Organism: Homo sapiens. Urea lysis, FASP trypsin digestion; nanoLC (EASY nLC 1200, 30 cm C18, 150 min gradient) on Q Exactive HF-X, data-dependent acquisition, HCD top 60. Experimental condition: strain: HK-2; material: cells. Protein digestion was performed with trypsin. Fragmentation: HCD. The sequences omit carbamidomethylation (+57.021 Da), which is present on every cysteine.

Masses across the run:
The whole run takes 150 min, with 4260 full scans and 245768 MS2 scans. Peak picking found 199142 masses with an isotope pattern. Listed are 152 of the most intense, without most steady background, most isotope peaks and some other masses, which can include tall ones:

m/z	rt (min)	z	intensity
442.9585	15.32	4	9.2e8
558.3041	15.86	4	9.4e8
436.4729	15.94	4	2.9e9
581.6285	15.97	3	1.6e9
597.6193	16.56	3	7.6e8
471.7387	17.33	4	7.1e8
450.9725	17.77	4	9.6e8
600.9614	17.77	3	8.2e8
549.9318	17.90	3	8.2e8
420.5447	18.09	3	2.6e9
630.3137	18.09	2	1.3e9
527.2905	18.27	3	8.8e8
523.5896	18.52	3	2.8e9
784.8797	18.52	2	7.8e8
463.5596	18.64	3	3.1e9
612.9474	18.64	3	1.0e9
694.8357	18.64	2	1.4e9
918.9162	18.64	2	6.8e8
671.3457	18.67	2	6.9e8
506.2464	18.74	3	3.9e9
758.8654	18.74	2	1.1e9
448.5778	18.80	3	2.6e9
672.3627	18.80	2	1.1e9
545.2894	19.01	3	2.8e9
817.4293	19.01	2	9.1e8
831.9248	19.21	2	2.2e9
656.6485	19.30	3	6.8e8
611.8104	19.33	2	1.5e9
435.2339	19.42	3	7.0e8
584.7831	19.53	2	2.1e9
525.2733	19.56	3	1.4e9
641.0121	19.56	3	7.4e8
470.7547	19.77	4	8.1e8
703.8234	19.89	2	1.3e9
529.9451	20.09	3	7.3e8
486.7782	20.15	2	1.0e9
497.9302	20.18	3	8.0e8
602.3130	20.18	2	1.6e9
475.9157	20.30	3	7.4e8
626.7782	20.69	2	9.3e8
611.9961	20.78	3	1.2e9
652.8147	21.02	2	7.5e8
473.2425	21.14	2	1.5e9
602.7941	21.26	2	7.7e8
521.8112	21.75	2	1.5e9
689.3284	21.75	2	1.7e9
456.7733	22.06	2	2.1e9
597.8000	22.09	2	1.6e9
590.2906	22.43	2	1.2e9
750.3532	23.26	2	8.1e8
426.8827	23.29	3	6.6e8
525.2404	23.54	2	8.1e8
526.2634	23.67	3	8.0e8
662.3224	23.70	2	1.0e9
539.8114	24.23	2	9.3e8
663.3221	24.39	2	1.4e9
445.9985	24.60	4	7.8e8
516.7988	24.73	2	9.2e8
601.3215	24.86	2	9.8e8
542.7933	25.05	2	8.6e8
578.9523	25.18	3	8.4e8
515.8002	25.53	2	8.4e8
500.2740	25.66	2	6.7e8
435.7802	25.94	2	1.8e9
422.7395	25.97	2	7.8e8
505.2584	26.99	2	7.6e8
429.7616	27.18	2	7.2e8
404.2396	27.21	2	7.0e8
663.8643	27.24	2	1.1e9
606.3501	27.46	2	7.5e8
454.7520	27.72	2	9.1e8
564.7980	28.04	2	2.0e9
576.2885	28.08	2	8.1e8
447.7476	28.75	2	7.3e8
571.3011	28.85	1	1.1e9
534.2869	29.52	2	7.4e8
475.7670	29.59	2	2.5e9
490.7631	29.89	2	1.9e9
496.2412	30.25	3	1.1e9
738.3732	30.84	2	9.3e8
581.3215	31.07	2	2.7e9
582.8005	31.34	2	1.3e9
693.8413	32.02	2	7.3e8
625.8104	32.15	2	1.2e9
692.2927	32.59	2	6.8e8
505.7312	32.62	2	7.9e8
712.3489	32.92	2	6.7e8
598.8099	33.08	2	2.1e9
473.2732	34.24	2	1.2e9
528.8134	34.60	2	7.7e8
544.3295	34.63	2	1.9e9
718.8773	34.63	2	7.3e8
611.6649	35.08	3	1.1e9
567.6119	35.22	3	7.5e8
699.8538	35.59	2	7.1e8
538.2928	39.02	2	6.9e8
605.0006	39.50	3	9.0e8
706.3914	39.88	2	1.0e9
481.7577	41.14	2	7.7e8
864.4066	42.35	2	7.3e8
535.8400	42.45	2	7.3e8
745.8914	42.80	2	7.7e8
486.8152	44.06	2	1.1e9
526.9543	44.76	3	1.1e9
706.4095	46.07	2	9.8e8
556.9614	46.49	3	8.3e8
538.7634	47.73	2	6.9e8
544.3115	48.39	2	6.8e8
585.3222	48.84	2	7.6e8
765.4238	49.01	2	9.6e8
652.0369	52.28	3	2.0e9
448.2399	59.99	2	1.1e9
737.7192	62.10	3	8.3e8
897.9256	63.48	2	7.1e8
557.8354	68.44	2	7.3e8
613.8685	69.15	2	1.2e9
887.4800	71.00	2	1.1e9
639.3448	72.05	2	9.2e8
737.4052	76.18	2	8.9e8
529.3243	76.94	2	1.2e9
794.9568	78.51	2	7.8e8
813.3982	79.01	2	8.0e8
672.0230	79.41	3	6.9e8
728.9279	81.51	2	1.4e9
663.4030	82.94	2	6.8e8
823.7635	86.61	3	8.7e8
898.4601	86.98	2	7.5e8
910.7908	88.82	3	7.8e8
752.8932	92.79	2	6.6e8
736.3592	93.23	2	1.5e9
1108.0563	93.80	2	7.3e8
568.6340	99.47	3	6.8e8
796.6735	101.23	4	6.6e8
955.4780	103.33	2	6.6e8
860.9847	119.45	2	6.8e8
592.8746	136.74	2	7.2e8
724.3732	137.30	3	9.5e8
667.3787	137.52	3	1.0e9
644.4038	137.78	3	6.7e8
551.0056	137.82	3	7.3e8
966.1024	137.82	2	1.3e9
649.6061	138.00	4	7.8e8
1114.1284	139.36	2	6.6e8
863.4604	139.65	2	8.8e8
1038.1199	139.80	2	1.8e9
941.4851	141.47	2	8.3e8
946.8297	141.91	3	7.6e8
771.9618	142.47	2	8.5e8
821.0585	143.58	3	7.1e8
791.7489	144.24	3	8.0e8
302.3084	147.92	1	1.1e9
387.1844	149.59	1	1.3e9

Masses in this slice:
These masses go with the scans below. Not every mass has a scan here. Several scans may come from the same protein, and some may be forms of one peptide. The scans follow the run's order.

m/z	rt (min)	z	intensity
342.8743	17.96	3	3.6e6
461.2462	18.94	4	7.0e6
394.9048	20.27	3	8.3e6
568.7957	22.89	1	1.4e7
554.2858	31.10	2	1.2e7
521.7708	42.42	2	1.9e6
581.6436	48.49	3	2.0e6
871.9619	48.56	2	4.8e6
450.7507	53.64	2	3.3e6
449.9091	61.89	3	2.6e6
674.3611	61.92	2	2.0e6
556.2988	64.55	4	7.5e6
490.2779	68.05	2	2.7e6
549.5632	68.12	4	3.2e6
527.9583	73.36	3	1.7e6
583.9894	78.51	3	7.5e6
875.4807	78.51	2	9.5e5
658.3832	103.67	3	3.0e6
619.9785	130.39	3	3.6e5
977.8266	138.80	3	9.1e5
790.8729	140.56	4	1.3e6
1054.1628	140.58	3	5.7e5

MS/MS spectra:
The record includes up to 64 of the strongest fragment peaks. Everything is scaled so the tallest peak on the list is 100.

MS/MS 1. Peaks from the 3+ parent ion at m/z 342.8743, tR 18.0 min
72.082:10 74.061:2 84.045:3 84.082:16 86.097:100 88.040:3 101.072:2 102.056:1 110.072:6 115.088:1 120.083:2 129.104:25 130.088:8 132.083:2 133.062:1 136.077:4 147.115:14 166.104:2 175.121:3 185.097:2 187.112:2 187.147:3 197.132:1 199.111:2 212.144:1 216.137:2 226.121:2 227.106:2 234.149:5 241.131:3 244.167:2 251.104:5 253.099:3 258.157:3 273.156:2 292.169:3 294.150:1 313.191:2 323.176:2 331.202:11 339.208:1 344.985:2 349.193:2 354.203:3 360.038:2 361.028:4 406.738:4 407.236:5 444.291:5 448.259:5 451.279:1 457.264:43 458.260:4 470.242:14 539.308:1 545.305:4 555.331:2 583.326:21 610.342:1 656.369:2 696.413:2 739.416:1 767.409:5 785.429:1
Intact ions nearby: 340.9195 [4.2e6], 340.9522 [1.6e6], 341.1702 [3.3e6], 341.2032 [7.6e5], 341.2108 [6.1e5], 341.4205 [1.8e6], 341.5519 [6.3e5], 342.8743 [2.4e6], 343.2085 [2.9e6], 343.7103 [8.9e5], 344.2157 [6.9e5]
Labelled peaks:
147.115 → y1 +K
74.061 → y1++
234.149 → y2 +S
331.202 → y3 +P
166.104 → y3++
444.291 → y4 +L
656.369 → y6 +PD
406.738 → y7++ +R
457.264 → y8++ +T
583.326 → b5
292.169 → b5++
696.413 → b6 +L
129.104 → y1-H2O
130.088 → y1-NH3
216.137 → y2-H2O
313.191 → y3-H2O
448.259 → y8-H2O++
197.132 → b2-H2O
187.147 → a2
555.331 → a5
258.157 → int. TR
470.242 → int. TRPD
84.082 → K-NH3 immonium
86.097 → L/I immonium
88.040 → D immonium
Candidate sequences:
#1 ITRPDLPSK (prob. 0.99)

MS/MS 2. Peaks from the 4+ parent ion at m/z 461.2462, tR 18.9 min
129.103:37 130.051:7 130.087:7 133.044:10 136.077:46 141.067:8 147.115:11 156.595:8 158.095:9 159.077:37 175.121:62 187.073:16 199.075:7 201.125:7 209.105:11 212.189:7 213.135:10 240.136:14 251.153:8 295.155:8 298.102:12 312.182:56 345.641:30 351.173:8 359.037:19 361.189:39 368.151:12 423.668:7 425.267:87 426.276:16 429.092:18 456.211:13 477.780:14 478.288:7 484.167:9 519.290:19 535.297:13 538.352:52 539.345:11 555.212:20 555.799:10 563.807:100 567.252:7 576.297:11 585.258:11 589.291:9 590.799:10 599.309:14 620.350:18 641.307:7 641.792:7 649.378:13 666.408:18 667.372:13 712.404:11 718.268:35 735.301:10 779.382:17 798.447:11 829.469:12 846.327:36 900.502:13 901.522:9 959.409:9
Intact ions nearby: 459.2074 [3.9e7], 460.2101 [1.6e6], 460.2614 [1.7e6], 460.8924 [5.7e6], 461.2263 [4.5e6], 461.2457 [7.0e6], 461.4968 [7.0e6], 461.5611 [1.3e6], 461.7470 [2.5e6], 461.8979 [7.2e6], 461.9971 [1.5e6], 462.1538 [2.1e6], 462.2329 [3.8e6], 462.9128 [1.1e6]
Labelled peaks:
175.121 → y1 +R
361.189 → y3 +GE
798.447 → y7
477.780 → y8++ +R
535.297 → y9++ +D
563.807 → y10++ +G
620.350 → y11++ +L
158.095 → y1-NH3
240.136 → b2-H2O
456.211 → b4-H2O
585.258 → b5-H2O
Candidate sequences:
#1 EKESELGDRPLQVGER (prob. 0.90)

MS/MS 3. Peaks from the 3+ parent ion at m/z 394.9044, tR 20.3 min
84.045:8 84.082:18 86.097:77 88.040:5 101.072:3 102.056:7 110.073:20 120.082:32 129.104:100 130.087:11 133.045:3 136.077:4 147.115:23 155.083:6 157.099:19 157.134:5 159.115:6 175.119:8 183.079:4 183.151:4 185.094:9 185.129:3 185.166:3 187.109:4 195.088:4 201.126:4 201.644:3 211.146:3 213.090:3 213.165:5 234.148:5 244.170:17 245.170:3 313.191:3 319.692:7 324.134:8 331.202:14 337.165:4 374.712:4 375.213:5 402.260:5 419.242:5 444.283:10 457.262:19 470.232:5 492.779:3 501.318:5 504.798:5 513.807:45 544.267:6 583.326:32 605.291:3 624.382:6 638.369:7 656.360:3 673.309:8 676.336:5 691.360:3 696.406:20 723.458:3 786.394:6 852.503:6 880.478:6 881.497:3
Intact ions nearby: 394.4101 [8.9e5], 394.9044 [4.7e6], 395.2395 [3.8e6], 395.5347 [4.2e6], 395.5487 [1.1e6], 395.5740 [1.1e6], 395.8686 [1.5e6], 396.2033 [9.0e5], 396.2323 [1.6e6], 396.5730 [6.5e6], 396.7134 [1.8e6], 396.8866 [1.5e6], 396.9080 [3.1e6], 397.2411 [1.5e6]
Against scan 1, this peptide measures about 156.09 Da heavier. Shared peaks include scan 1's y1, y2, y3, y4, y6 and y8++. Shifted by that mass: scan 1's b6 to 852.503 (b8 here).
Labelled peaks:
147.115 → y1 +K
234.148 → y2 +S
331.202 → y3 +P
444.283 → y4 +L
656.360 → y6 +PD
457.262 → y8++ +TR
513.807 → y9++ +I
157.099 → b2 +GV
624.382 → b6
852.503 → b8 +DL
130.087 → y1-NH3
313.191 → y3-H2O
638.369 → y6-H2O
504.798 → y9-H2O++
129.104 → a2
183.151 → int. LP-CO
185.094 → int. PS
211.146 → int. LP
213.090 → int. PD
84.082 → K-NH3 immonium
86.097 → L/I immonium
88.040 → D immonium
Candidate sequences:
#1 GVITRPDLPSK (prob. 0.99)

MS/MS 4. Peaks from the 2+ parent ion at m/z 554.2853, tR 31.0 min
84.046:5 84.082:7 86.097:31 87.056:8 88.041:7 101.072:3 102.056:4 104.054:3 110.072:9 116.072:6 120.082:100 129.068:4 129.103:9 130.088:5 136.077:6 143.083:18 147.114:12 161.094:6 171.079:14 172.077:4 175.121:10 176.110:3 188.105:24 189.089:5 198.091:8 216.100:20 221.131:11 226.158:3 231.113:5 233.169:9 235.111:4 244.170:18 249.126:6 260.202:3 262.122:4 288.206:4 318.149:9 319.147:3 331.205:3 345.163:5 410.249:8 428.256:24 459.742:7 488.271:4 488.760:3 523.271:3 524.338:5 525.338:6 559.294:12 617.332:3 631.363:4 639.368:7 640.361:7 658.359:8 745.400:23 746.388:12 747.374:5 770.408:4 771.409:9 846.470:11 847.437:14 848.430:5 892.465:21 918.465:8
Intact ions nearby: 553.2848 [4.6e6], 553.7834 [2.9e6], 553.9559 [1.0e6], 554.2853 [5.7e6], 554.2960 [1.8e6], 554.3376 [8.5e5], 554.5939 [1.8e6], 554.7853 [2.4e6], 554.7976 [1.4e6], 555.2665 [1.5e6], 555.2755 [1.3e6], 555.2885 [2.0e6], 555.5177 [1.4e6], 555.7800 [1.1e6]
Labelled peaks:
147.114 → y1 +K
244.170 → y2 +P
331.205 → y3 +S
428.256 → y4 +P
559.294 → y5 +M
658.359 → y6 +V
745.400 → y7 +S
892.465 → y8 +F
216.100 → b2 +NT
129.103 → y1-H2O
130.088 → y1-NH3
226.158 → y2-H2O
410.249 → y4-H2O
640.361 → y6-H2O
198.091 → b2-H2O
345.163 → b3-H2O
87.056 → a1
188.105 → a2
221.131 → int. TF-CO
235.111 → int. FS
249.126 → int. TF
318.149 → int. SVM
84.082 → K-NH3 immonium
104.054 → M immonium
120.082 → F immonium
Candidate sequences:
#1 NTFSVMPSPK (prob. 0.99)

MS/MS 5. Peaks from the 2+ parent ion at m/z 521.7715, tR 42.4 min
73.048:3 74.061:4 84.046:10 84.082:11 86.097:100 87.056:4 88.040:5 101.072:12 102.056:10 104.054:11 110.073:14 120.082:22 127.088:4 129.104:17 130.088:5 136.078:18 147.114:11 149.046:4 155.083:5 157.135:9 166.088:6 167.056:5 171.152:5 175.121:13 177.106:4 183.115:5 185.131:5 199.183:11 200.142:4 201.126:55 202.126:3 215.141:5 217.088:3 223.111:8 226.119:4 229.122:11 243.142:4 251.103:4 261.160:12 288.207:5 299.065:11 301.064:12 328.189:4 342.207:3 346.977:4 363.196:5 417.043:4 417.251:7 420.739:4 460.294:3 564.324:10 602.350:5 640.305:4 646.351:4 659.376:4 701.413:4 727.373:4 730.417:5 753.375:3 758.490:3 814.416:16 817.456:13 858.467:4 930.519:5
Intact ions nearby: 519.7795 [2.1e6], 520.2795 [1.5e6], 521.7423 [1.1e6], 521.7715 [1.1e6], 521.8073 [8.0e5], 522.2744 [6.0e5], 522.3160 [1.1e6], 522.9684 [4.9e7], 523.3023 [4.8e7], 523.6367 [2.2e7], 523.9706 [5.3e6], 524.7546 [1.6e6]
Labelled peaks:
147.114 → y1 +K
261.160 → y3 +GG
417.251 → y5 +GV
564.324 → y6 +F
814.416 → y8 +SY
229.122 → b2 +DI
129.104 → y1-H2O
130.088 → y1-NH3
88.040 → a1
201.126 → a2
84.082 → K-NH3 immonium
86.097 → L/I immonium
120.082 → F immonium
136.078 → Y immonium
Candidate sequences:
#1 DISYFGVGGK (prob. 0.99)

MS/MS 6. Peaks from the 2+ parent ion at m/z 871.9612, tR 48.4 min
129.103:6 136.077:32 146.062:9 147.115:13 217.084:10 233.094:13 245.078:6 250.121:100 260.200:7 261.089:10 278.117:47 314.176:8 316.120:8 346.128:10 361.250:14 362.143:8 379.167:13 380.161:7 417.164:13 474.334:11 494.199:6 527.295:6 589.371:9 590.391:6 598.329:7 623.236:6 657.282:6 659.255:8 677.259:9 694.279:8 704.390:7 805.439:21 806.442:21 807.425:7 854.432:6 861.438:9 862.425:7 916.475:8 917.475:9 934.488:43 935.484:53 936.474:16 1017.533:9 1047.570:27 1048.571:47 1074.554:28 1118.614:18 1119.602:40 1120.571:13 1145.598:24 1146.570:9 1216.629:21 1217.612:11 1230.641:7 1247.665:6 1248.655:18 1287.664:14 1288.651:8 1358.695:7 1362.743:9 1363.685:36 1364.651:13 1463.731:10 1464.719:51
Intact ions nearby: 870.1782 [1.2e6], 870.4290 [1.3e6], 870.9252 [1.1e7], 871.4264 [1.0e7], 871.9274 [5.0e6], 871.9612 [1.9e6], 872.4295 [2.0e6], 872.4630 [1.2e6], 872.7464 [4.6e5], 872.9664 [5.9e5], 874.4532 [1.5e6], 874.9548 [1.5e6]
Labelled peaks:
861.438 → y7
1017.533 → y9 +GV
1074.554 → y10 +G
1145.598 → y11 +A
1216.629 → y12 +A
1287.664 → y13 +A
1358.695 → y14 +A
807.425 → y17++ +LAA
314.176 → b3 +ELA
527.295 → b6 +AAA
598.329 → b7 +A
Candidate sequences:
#1 ELAAAAAAGGVSEEELVR (prob. 0.90)
Looks chimeric with: NYTDEAIETDDLTIK, 2+, precursor 870.92. Ions: y1 147.115, y2 260.200, b2 278.117, y3 361.250, b3 379.167, y4 474.334, b5 623.236, b6 694.279, y6 704.390, y7 805.439, y8 934.488, y9 1047.570, y13 1463.731

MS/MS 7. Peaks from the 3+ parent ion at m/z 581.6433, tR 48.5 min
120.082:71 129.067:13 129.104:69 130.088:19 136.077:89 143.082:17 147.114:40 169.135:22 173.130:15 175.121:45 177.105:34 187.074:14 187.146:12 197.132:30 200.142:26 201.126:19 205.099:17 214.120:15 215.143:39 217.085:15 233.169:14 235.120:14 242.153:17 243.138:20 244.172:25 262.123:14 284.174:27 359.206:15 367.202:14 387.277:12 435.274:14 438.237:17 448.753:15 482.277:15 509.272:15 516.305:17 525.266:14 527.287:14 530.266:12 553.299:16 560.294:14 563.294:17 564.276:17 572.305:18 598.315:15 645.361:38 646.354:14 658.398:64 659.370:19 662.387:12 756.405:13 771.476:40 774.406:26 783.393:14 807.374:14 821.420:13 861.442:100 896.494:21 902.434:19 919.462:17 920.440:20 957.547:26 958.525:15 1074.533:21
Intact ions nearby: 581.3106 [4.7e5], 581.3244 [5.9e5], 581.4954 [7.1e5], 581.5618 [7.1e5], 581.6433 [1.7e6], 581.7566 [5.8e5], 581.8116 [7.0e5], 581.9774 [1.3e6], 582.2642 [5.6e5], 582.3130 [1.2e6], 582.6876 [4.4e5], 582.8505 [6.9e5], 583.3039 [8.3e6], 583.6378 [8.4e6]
Same neutral mass as scan 6, in a different charge state and at about the same time. Recurring here: that scan's b6, b7, y7 and y10.
Labelled peaks:
175.121 → y1 +R
387.277 → y3 +LV
516.305 → y4 +E
645.361 → y5 +E
774.406 → y6 +E
861.442 → y7 +S
509.272 → y9++ +GV
1074.533 → y10 +G
243.138 → b2 +EL
527.287 → b6
598.315 → b7 +A
783.393 → b10 +AGG
756.405 → y6-H2O
367.202 → b4-H2O
438.237 → b5-H2O
215.143 → a2
214.120 → int. AAA
Candidate sequences:
#1 ELAAAAAAGGVSEEELVR (prob. 0.99)

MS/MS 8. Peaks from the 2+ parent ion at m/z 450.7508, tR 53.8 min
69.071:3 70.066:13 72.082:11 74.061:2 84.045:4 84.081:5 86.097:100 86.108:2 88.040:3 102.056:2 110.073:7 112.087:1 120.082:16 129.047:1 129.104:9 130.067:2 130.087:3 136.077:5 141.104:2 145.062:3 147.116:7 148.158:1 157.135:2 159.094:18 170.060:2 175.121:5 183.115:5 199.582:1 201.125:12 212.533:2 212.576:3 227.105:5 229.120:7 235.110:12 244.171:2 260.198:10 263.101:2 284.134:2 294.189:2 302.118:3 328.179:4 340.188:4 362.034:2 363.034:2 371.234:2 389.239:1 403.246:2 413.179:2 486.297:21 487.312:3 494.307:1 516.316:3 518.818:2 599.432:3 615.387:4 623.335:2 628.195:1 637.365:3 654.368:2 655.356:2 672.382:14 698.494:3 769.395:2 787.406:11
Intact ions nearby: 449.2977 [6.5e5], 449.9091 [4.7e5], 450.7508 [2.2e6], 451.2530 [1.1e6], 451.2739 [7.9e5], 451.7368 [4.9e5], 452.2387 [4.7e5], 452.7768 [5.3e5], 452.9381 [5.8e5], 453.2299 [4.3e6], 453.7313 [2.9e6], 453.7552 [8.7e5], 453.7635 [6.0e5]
Labelled peaks:
147.116 → y1 +K
260.198 → y2 +L
389.239 → y3 +E
486.297 → y4 +P
672.382 → y5 +W
787.406 → y6 +D
229.120 → b2 +ID
129.104 → y1-H2O
130.087 → y1-NH3
371.234 → y3-H2O
654.368 → y5-H2O
655.356 → y5-NH3
328.179 → y5-NH3++
769.395 → y6-H2O
201.125 → a2
227.105 → int. PE
302.118 → int. DW
340.188 → int. PEL
70.066 → P immonium
84.045 → E-H2O immonium
84.081 → K-NH3 immonium
86.097 → L/I immonium
88.040 → D immonium
102.056 → E immonium
159.094 → W immonium
Candidate sequences:
#1 IDWPELK (prob. 0.99)

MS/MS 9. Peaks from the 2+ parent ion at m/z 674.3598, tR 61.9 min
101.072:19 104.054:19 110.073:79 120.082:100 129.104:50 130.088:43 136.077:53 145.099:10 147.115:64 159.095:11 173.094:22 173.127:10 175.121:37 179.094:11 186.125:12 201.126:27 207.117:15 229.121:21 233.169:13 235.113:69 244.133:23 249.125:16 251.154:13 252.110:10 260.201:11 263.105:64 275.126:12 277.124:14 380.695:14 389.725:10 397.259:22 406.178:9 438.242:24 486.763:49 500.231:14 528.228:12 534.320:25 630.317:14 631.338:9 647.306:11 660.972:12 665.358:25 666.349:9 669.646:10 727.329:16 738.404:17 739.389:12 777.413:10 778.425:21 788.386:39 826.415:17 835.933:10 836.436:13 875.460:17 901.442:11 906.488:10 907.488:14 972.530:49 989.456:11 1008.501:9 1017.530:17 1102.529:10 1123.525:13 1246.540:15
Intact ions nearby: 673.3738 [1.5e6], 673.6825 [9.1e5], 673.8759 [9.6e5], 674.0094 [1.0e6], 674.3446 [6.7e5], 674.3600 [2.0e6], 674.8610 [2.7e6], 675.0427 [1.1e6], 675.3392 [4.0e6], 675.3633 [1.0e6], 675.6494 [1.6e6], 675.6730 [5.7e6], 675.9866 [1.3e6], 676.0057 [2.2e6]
Labelled peaks:
147.115 → y1 +K
738.404 → y6
875.460 → y7 +H
438.242 → y7++
972.530 → y8 +P
486.763 → y8++
263.105 → b2 +DF
989.456 → b8
1102.529 → b9 +L
129.104 → y1-H2O
130.088 → y1-NH3
235.113 → a2
665.358 → precursor-H2O++
110.073 → H immonium
120.082 → F immonium
136.077 → Y immonium
Candidate sequences:
#1 DFLPHYDTLVK (prob. 0.99)

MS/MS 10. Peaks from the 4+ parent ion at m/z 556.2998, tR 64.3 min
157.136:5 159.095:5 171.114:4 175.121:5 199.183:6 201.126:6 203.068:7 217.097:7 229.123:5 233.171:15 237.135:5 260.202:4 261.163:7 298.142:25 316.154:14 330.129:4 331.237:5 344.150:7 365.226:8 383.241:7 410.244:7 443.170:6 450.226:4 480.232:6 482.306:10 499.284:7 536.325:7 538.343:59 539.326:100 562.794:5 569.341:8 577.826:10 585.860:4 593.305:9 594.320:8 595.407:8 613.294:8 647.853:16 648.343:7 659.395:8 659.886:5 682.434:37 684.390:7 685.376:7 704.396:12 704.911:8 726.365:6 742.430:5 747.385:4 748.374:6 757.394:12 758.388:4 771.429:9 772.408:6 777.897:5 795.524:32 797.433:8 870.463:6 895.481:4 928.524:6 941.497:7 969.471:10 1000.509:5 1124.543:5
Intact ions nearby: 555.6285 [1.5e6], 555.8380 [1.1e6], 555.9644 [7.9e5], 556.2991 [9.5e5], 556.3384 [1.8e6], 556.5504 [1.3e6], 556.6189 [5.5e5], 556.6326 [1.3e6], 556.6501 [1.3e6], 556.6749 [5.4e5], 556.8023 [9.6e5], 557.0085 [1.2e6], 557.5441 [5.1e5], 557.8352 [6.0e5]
Labelled peaks:
175.121 → y1 +R
742.430 → y6
928.524 → y8 +SV
577.826 → y10++ +PE
969.471 → b10
747.385 → y14-NH3++
Candidate sequences:
#1 MGQRPAAGAEVPESVFLHLGR (prob. 0.90)

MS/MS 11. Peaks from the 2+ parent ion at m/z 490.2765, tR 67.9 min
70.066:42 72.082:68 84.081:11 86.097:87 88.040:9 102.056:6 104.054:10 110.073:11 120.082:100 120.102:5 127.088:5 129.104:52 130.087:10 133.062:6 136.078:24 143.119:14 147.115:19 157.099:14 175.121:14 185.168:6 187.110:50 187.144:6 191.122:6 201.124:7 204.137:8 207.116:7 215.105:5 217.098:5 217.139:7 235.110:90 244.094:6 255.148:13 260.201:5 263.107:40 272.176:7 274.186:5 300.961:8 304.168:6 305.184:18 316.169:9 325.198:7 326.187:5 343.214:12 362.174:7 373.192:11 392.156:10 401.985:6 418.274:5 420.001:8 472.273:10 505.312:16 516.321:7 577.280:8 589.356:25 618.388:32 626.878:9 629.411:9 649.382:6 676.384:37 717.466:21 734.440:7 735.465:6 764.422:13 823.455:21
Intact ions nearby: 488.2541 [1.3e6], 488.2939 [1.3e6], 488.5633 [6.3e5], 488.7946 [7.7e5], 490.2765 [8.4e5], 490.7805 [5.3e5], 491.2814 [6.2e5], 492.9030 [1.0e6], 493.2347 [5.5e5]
Labelled peaks:
175.121 → y1 +R
272.176 → y2 +P
343.214 → y3 +A
589.356 → y5 +VF
676.384 → y6 +S
823.455 → y7 +F
157.099 → b2 +GV
304.168 → b3 +F
255.148 → y2-NH3
326.187 → y3-NH3
472.273 → y4-H2O
373.192 → b4-H2O
129.104 → a2
316.169 → int. FAP
70.066 → P immonium
72.082 → V immonium
120.082 → F immonium
Candidate sequences:
#1 GVFSVFAPR (prob. 0.99)

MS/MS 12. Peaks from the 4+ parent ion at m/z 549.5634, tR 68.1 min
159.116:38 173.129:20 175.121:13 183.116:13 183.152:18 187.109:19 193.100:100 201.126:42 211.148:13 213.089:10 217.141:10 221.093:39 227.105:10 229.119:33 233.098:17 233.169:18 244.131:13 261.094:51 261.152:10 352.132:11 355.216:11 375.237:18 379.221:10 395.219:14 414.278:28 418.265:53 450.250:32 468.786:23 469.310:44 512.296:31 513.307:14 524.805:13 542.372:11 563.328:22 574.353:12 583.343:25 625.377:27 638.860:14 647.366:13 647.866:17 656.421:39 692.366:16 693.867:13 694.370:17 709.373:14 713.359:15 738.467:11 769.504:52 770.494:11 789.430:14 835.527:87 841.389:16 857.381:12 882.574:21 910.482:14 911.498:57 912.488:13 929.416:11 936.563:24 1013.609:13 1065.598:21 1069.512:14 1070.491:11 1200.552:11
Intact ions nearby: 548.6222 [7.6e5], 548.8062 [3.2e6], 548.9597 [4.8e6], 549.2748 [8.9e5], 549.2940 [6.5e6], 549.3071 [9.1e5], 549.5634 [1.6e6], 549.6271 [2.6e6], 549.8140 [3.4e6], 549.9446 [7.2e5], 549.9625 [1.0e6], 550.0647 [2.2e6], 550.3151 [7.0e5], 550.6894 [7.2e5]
Labelled peaks: -
Candidate sequences: no reliable match

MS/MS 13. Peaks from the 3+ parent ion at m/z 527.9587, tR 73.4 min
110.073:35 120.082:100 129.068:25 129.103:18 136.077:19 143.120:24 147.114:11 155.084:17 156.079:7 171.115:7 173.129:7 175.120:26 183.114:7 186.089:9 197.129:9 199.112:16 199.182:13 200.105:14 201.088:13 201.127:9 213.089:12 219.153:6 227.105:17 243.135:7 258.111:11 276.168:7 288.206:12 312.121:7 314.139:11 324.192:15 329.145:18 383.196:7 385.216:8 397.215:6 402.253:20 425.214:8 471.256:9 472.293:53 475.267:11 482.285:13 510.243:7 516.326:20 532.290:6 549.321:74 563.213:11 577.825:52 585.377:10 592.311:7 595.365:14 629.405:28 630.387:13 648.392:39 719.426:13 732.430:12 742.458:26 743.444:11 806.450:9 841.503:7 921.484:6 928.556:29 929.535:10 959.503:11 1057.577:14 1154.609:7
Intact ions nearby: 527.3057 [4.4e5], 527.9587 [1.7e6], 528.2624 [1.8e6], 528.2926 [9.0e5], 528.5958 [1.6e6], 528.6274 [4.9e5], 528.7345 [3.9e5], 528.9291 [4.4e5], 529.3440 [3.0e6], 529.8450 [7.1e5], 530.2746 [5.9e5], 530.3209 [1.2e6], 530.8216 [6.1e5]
Labelled peaks:
175.120 → y1 +R
482.285 → y4 +HLG
595.365 → y5 +L
841.503 → y7 +VF
1057.577 → y9 +ES
1154.609 → y10 +P
577.825 → y10++
129.068 → b2 +AG
200.105 → b3 +A
329.145 → b4 +E
258.111 → int. GAE
110.073 → H immonium
120.082 → F immonium
Candidate sequences:
#1 AGAEVPESVFLHLGR (prob. 0.99)

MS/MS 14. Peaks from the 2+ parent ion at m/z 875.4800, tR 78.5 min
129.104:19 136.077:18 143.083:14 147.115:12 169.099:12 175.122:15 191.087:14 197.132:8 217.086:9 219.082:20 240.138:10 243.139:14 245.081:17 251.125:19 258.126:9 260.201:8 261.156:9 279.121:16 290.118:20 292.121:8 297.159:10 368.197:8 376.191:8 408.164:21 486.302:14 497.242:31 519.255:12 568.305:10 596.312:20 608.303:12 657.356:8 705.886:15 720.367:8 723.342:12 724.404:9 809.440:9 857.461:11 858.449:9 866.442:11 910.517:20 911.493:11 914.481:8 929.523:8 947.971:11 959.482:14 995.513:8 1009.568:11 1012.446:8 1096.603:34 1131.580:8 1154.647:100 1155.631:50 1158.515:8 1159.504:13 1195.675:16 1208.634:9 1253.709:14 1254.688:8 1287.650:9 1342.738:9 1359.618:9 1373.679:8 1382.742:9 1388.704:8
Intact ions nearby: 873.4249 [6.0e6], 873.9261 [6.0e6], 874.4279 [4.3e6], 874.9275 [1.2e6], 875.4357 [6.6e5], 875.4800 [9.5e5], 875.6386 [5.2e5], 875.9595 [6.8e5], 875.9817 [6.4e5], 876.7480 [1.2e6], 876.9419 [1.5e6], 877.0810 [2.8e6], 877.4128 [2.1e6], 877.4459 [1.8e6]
Compared with scan 13, this peptide measures about 168.09 Da heavier. Recurring here: scan 13's y1. Shifted by that mass: scan 13's b2 to 297.159 (b4 here), b3 to 368.197 (b5 here), b4 to 497.242 (b6 here).
Labelled peaks:
175.122 → y1 +R
1154.647 → y10
1253.709 → y11 +V
169.099 → b2 +PA
240.138 → b3 +A
297.159 → b4 +G
368.197 → b5 +A
497.242 → b6 +E
596.312 → b7 +V
Candidate sequences:
#1 PAAGAEVPESVFLHLGR (prob. 0.90)

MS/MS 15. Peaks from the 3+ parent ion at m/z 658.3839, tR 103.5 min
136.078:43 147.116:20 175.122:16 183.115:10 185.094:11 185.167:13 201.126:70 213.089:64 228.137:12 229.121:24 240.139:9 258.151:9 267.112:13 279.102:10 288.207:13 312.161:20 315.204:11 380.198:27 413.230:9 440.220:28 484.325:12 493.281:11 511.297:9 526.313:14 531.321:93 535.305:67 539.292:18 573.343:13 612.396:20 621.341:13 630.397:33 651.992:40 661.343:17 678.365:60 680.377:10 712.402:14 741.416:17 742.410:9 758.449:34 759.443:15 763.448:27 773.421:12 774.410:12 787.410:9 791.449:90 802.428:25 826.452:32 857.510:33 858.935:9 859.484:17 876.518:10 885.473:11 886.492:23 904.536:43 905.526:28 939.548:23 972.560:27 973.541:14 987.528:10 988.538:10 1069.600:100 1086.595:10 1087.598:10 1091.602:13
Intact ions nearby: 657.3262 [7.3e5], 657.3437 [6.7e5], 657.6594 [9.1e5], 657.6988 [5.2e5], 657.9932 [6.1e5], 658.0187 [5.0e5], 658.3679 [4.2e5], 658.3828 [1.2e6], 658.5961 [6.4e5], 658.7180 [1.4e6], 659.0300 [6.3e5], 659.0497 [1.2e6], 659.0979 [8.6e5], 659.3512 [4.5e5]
Labelled peaks:
147.116 → y1 +K
531.321 → y5
630.397 → y6 +V
758.449 → y7 +Q
857.510 → y8 +V
1069.600 → y10 +PD
535.305 → y10++
267.112 → b2 +EH
380.198 → b3 +L
493.281 → b4 +L
621.341 → b5 +Q
678.365 → b6 +G
791.449 → b7 +L
904.536 → b8 +L
315.204 → y3-H2O
741.416 → y7-NH3
661.343 → b6-NH3
185.094 → int. PD-CO
213.089 → int. PD
228.137 → int. VQ
312.161 → int. PDV
440.220 → int. PDVQ
539.292 → int. PDVQV
Candidate sequences:
#1 EHLLQGLLPDVQVPTSVK (prob. 0.98)

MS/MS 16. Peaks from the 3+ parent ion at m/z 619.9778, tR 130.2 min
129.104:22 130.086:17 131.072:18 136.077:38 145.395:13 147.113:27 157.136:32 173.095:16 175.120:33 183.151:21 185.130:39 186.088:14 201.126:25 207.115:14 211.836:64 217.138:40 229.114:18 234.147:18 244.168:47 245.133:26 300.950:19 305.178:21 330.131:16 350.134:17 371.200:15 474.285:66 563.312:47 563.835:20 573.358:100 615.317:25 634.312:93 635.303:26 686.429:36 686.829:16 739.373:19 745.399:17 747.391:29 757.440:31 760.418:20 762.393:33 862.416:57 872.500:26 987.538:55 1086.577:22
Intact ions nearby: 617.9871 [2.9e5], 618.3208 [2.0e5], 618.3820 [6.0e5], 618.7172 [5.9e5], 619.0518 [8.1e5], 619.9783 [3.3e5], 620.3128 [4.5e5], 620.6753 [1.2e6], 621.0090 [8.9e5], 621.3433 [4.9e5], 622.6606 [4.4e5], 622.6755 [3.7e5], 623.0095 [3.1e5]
Labelled peaks:
147.113 → y1 +K
234.147 → y2 +S
305.178 → y3 +A
634.312 → y6 +AEE
747.391 → y7 +I
862.416 → y8 +D
245.133 → b2 +ML
615.317 → b5 +LEQ
762.393 → b6 +F
129.104 → y1-H2O
130.086 → y1-NH3
217.138 → a2
330.131 → int. AEE
350.134 → int. SFD
Candidate sequences:
#1 MLLEQFSFDIAEEASK (prob. 0.99)

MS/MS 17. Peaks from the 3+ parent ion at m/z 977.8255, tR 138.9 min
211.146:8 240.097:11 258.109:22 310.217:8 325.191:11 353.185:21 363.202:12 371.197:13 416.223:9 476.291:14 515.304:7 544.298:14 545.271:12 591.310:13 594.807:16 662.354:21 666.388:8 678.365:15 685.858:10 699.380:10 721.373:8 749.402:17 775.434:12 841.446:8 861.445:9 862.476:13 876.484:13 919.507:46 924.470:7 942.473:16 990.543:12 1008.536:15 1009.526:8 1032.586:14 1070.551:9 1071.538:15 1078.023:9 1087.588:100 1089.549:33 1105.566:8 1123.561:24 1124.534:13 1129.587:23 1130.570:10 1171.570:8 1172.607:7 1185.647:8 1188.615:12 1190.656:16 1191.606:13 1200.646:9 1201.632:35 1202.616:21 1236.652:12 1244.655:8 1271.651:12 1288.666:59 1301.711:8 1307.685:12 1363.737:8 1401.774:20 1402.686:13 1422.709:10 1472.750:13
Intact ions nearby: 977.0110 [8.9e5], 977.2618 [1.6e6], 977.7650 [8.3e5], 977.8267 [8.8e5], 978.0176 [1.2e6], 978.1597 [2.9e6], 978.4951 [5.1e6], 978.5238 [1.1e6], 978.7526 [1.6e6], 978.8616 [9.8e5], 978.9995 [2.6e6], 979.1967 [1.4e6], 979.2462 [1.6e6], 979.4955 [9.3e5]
Labelled peaks:
416.223 → y4
515.304 → y5 +V
678.365 → y6 +Y
749.402 → y7 +A
862.476 → y8 +L
919.507 → y9 +G
1032.586 → y10 +L
1190.656 → y12 +GT
841.446 → b7
942.473 → b8 +T
1105.566 → b9 +Y
924.470 → b8-H2O
Candidate sequences:
#1 VCLAHLFTYQDFDMGTLGLAYVGSPR (prob. 0.90)

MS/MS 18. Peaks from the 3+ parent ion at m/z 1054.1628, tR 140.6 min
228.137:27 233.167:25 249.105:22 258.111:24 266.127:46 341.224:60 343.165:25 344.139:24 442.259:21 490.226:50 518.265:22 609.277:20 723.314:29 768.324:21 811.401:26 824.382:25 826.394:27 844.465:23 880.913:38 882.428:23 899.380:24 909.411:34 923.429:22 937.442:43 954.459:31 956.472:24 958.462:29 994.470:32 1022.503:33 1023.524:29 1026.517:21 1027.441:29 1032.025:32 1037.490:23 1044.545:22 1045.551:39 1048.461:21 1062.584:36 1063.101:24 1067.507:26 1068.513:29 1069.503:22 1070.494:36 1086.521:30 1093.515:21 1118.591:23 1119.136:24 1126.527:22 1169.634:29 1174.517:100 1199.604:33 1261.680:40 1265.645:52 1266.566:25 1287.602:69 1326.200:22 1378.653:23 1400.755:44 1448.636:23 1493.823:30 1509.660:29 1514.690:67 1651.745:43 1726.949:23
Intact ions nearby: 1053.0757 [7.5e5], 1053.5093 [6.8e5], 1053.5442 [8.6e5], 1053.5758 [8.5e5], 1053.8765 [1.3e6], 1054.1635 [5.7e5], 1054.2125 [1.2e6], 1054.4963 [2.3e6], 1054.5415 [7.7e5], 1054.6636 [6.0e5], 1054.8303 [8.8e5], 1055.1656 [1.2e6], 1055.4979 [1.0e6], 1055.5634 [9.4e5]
Labelled peaks:
490.226 → y4
768.324 → y6 +YD
1027.441 → y8 +QM
1514.690 → y12
1651.745 → y13 +H
826.394 → y13++
1126.527 → y19++
266.127 → b2 +HQ
609.277 → b5 +DEV
723.314 → b6 +N
1093.515 → b9 +WIA
1378.653 → b12 +GDI
1509.660 → b13 +M
880.913 → b15++ +HN
937.442 → b16++ +L
1067.507 → b18++ +IF
1048.461 → precursor-NH3+++
343.165 → int. EVN
Candidate sequences:
#1 HQDEVNWIAGDIMHNLIFQMYDEGER (prob. 0.90)

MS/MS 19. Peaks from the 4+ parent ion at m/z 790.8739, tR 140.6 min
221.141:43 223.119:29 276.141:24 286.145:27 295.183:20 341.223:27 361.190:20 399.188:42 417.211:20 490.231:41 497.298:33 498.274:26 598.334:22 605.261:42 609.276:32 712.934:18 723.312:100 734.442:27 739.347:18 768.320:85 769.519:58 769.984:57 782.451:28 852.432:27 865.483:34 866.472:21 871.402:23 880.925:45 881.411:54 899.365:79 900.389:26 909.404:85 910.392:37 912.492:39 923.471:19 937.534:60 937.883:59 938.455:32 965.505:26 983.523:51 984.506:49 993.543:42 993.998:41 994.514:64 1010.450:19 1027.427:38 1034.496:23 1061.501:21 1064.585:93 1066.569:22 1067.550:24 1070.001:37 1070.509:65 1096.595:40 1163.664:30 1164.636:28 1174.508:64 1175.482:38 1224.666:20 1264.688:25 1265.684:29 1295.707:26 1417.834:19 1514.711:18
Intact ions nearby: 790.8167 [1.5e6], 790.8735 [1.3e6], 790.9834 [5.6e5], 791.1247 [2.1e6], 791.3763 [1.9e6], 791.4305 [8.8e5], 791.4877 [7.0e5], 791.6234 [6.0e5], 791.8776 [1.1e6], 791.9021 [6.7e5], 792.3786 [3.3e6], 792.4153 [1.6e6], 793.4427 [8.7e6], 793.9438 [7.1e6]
The same neutral mass as scan 18, in a different charge state and at about the same time. Shared peaks include scan 18's b5, b6, y4, y6, y8 and y12.
Labelled peaks:
361.190 → y3 +GER
490.231 → y4 +E
605.261 → y5 +D
768.320 → y6 +Y
899.365 → y7 +M
1027.427 → y8 +Q
1174.508 → y9 +F
1514.711 → y12 +NLI
1070.001 → y18++
609.276 → b5
723.312 → b6 +N
909.404 → b7 +W
993.998 → b17++
1070.509 → y18++ 13C
Candidate sequences:
#1 HQDEVNWIAGDIMHNLIFQMYDEGER (prob. 0.90)

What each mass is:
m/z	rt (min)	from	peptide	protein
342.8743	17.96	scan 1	ITRPDLPSK	SMCHD1
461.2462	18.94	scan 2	EKESELGDRPLQVGER	SMCHD1
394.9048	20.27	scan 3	GVITRPDLPSK	SMCHD1
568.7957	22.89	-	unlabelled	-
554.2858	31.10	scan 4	NTFSVMPSPK	TUBB2B (or a close relative)
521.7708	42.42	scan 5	DISYFGVGGK	SMCHD1
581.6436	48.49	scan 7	ELAAAAAAGGVSEEELVR	TNFAIP2
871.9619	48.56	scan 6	ELAAAAAAGGVSEEELVR	TNFAIP2
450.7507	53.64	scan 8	IDWPELK	SMCHD1
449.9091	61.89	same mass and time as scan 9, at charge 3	DFLPHYDTLVK	SMCHD1
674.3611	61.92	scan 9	DFLPHYDTLVK	SMCHD1
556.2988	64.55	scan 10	MGQRPAAGAEVPESVFLHLGR	TNFAIP2
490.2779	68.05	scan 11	GVFSVFAPR	SMCHD1
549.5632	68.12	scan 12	unlabelled	-
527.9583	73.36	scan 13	AGAEVPESVFLHLGR	TNFAIP2
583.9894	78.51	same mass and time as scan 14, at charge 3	PAAGAEVPESVFLHLGR	TNFAIP2
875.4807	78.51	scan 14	PAAGAEVPESVFLHLGR	TNFAIP2
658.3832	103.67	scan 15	EHLLQGLLPDVQVPTSVK	SMCHD1
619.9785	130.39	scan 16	MLLEQFSFDIAEEASK	ADAM17
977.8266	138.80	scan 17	VCLAHLFTYQDFDMGTLGLAYVGSPR	ADAM17
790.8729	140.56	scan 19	HQDEVNWIAGDIMHNLIFQMYDEGER	SMCHD1
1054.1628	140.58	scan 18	HQDEVNWIAGDIMHNLIFQMYDEGER	SMCHD1

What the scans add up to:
- Scans 1, 2, 3, 5, 8, 9, 11, 15, 18 and 19: 9 peptides of Structural maintenance of chromosomes flexible hinge domain-containing protein 1 (SMCHD1, A6NHR9). These scans cover residues 35-50, 116-126, 231-240, 581-591, 1054-1079, 1102-1119, 1260-1266 and 1328-1336 of its 2005 residues.
- Scans 6, 7, 10, 13 and 14: 4 peptides of Tumor necrosis factor alpha-induced protein 2 (TNFAIP2, Q03169). These scans cover residues 103-120 and 202-222 of its 654 residues.
- Scans 16 and 17: 2 peptides of Disintegrin and metalloproteinase domain-containing protein 17 (ADAM17, P78536). These scans cover residues 316-357 of its 824 residues.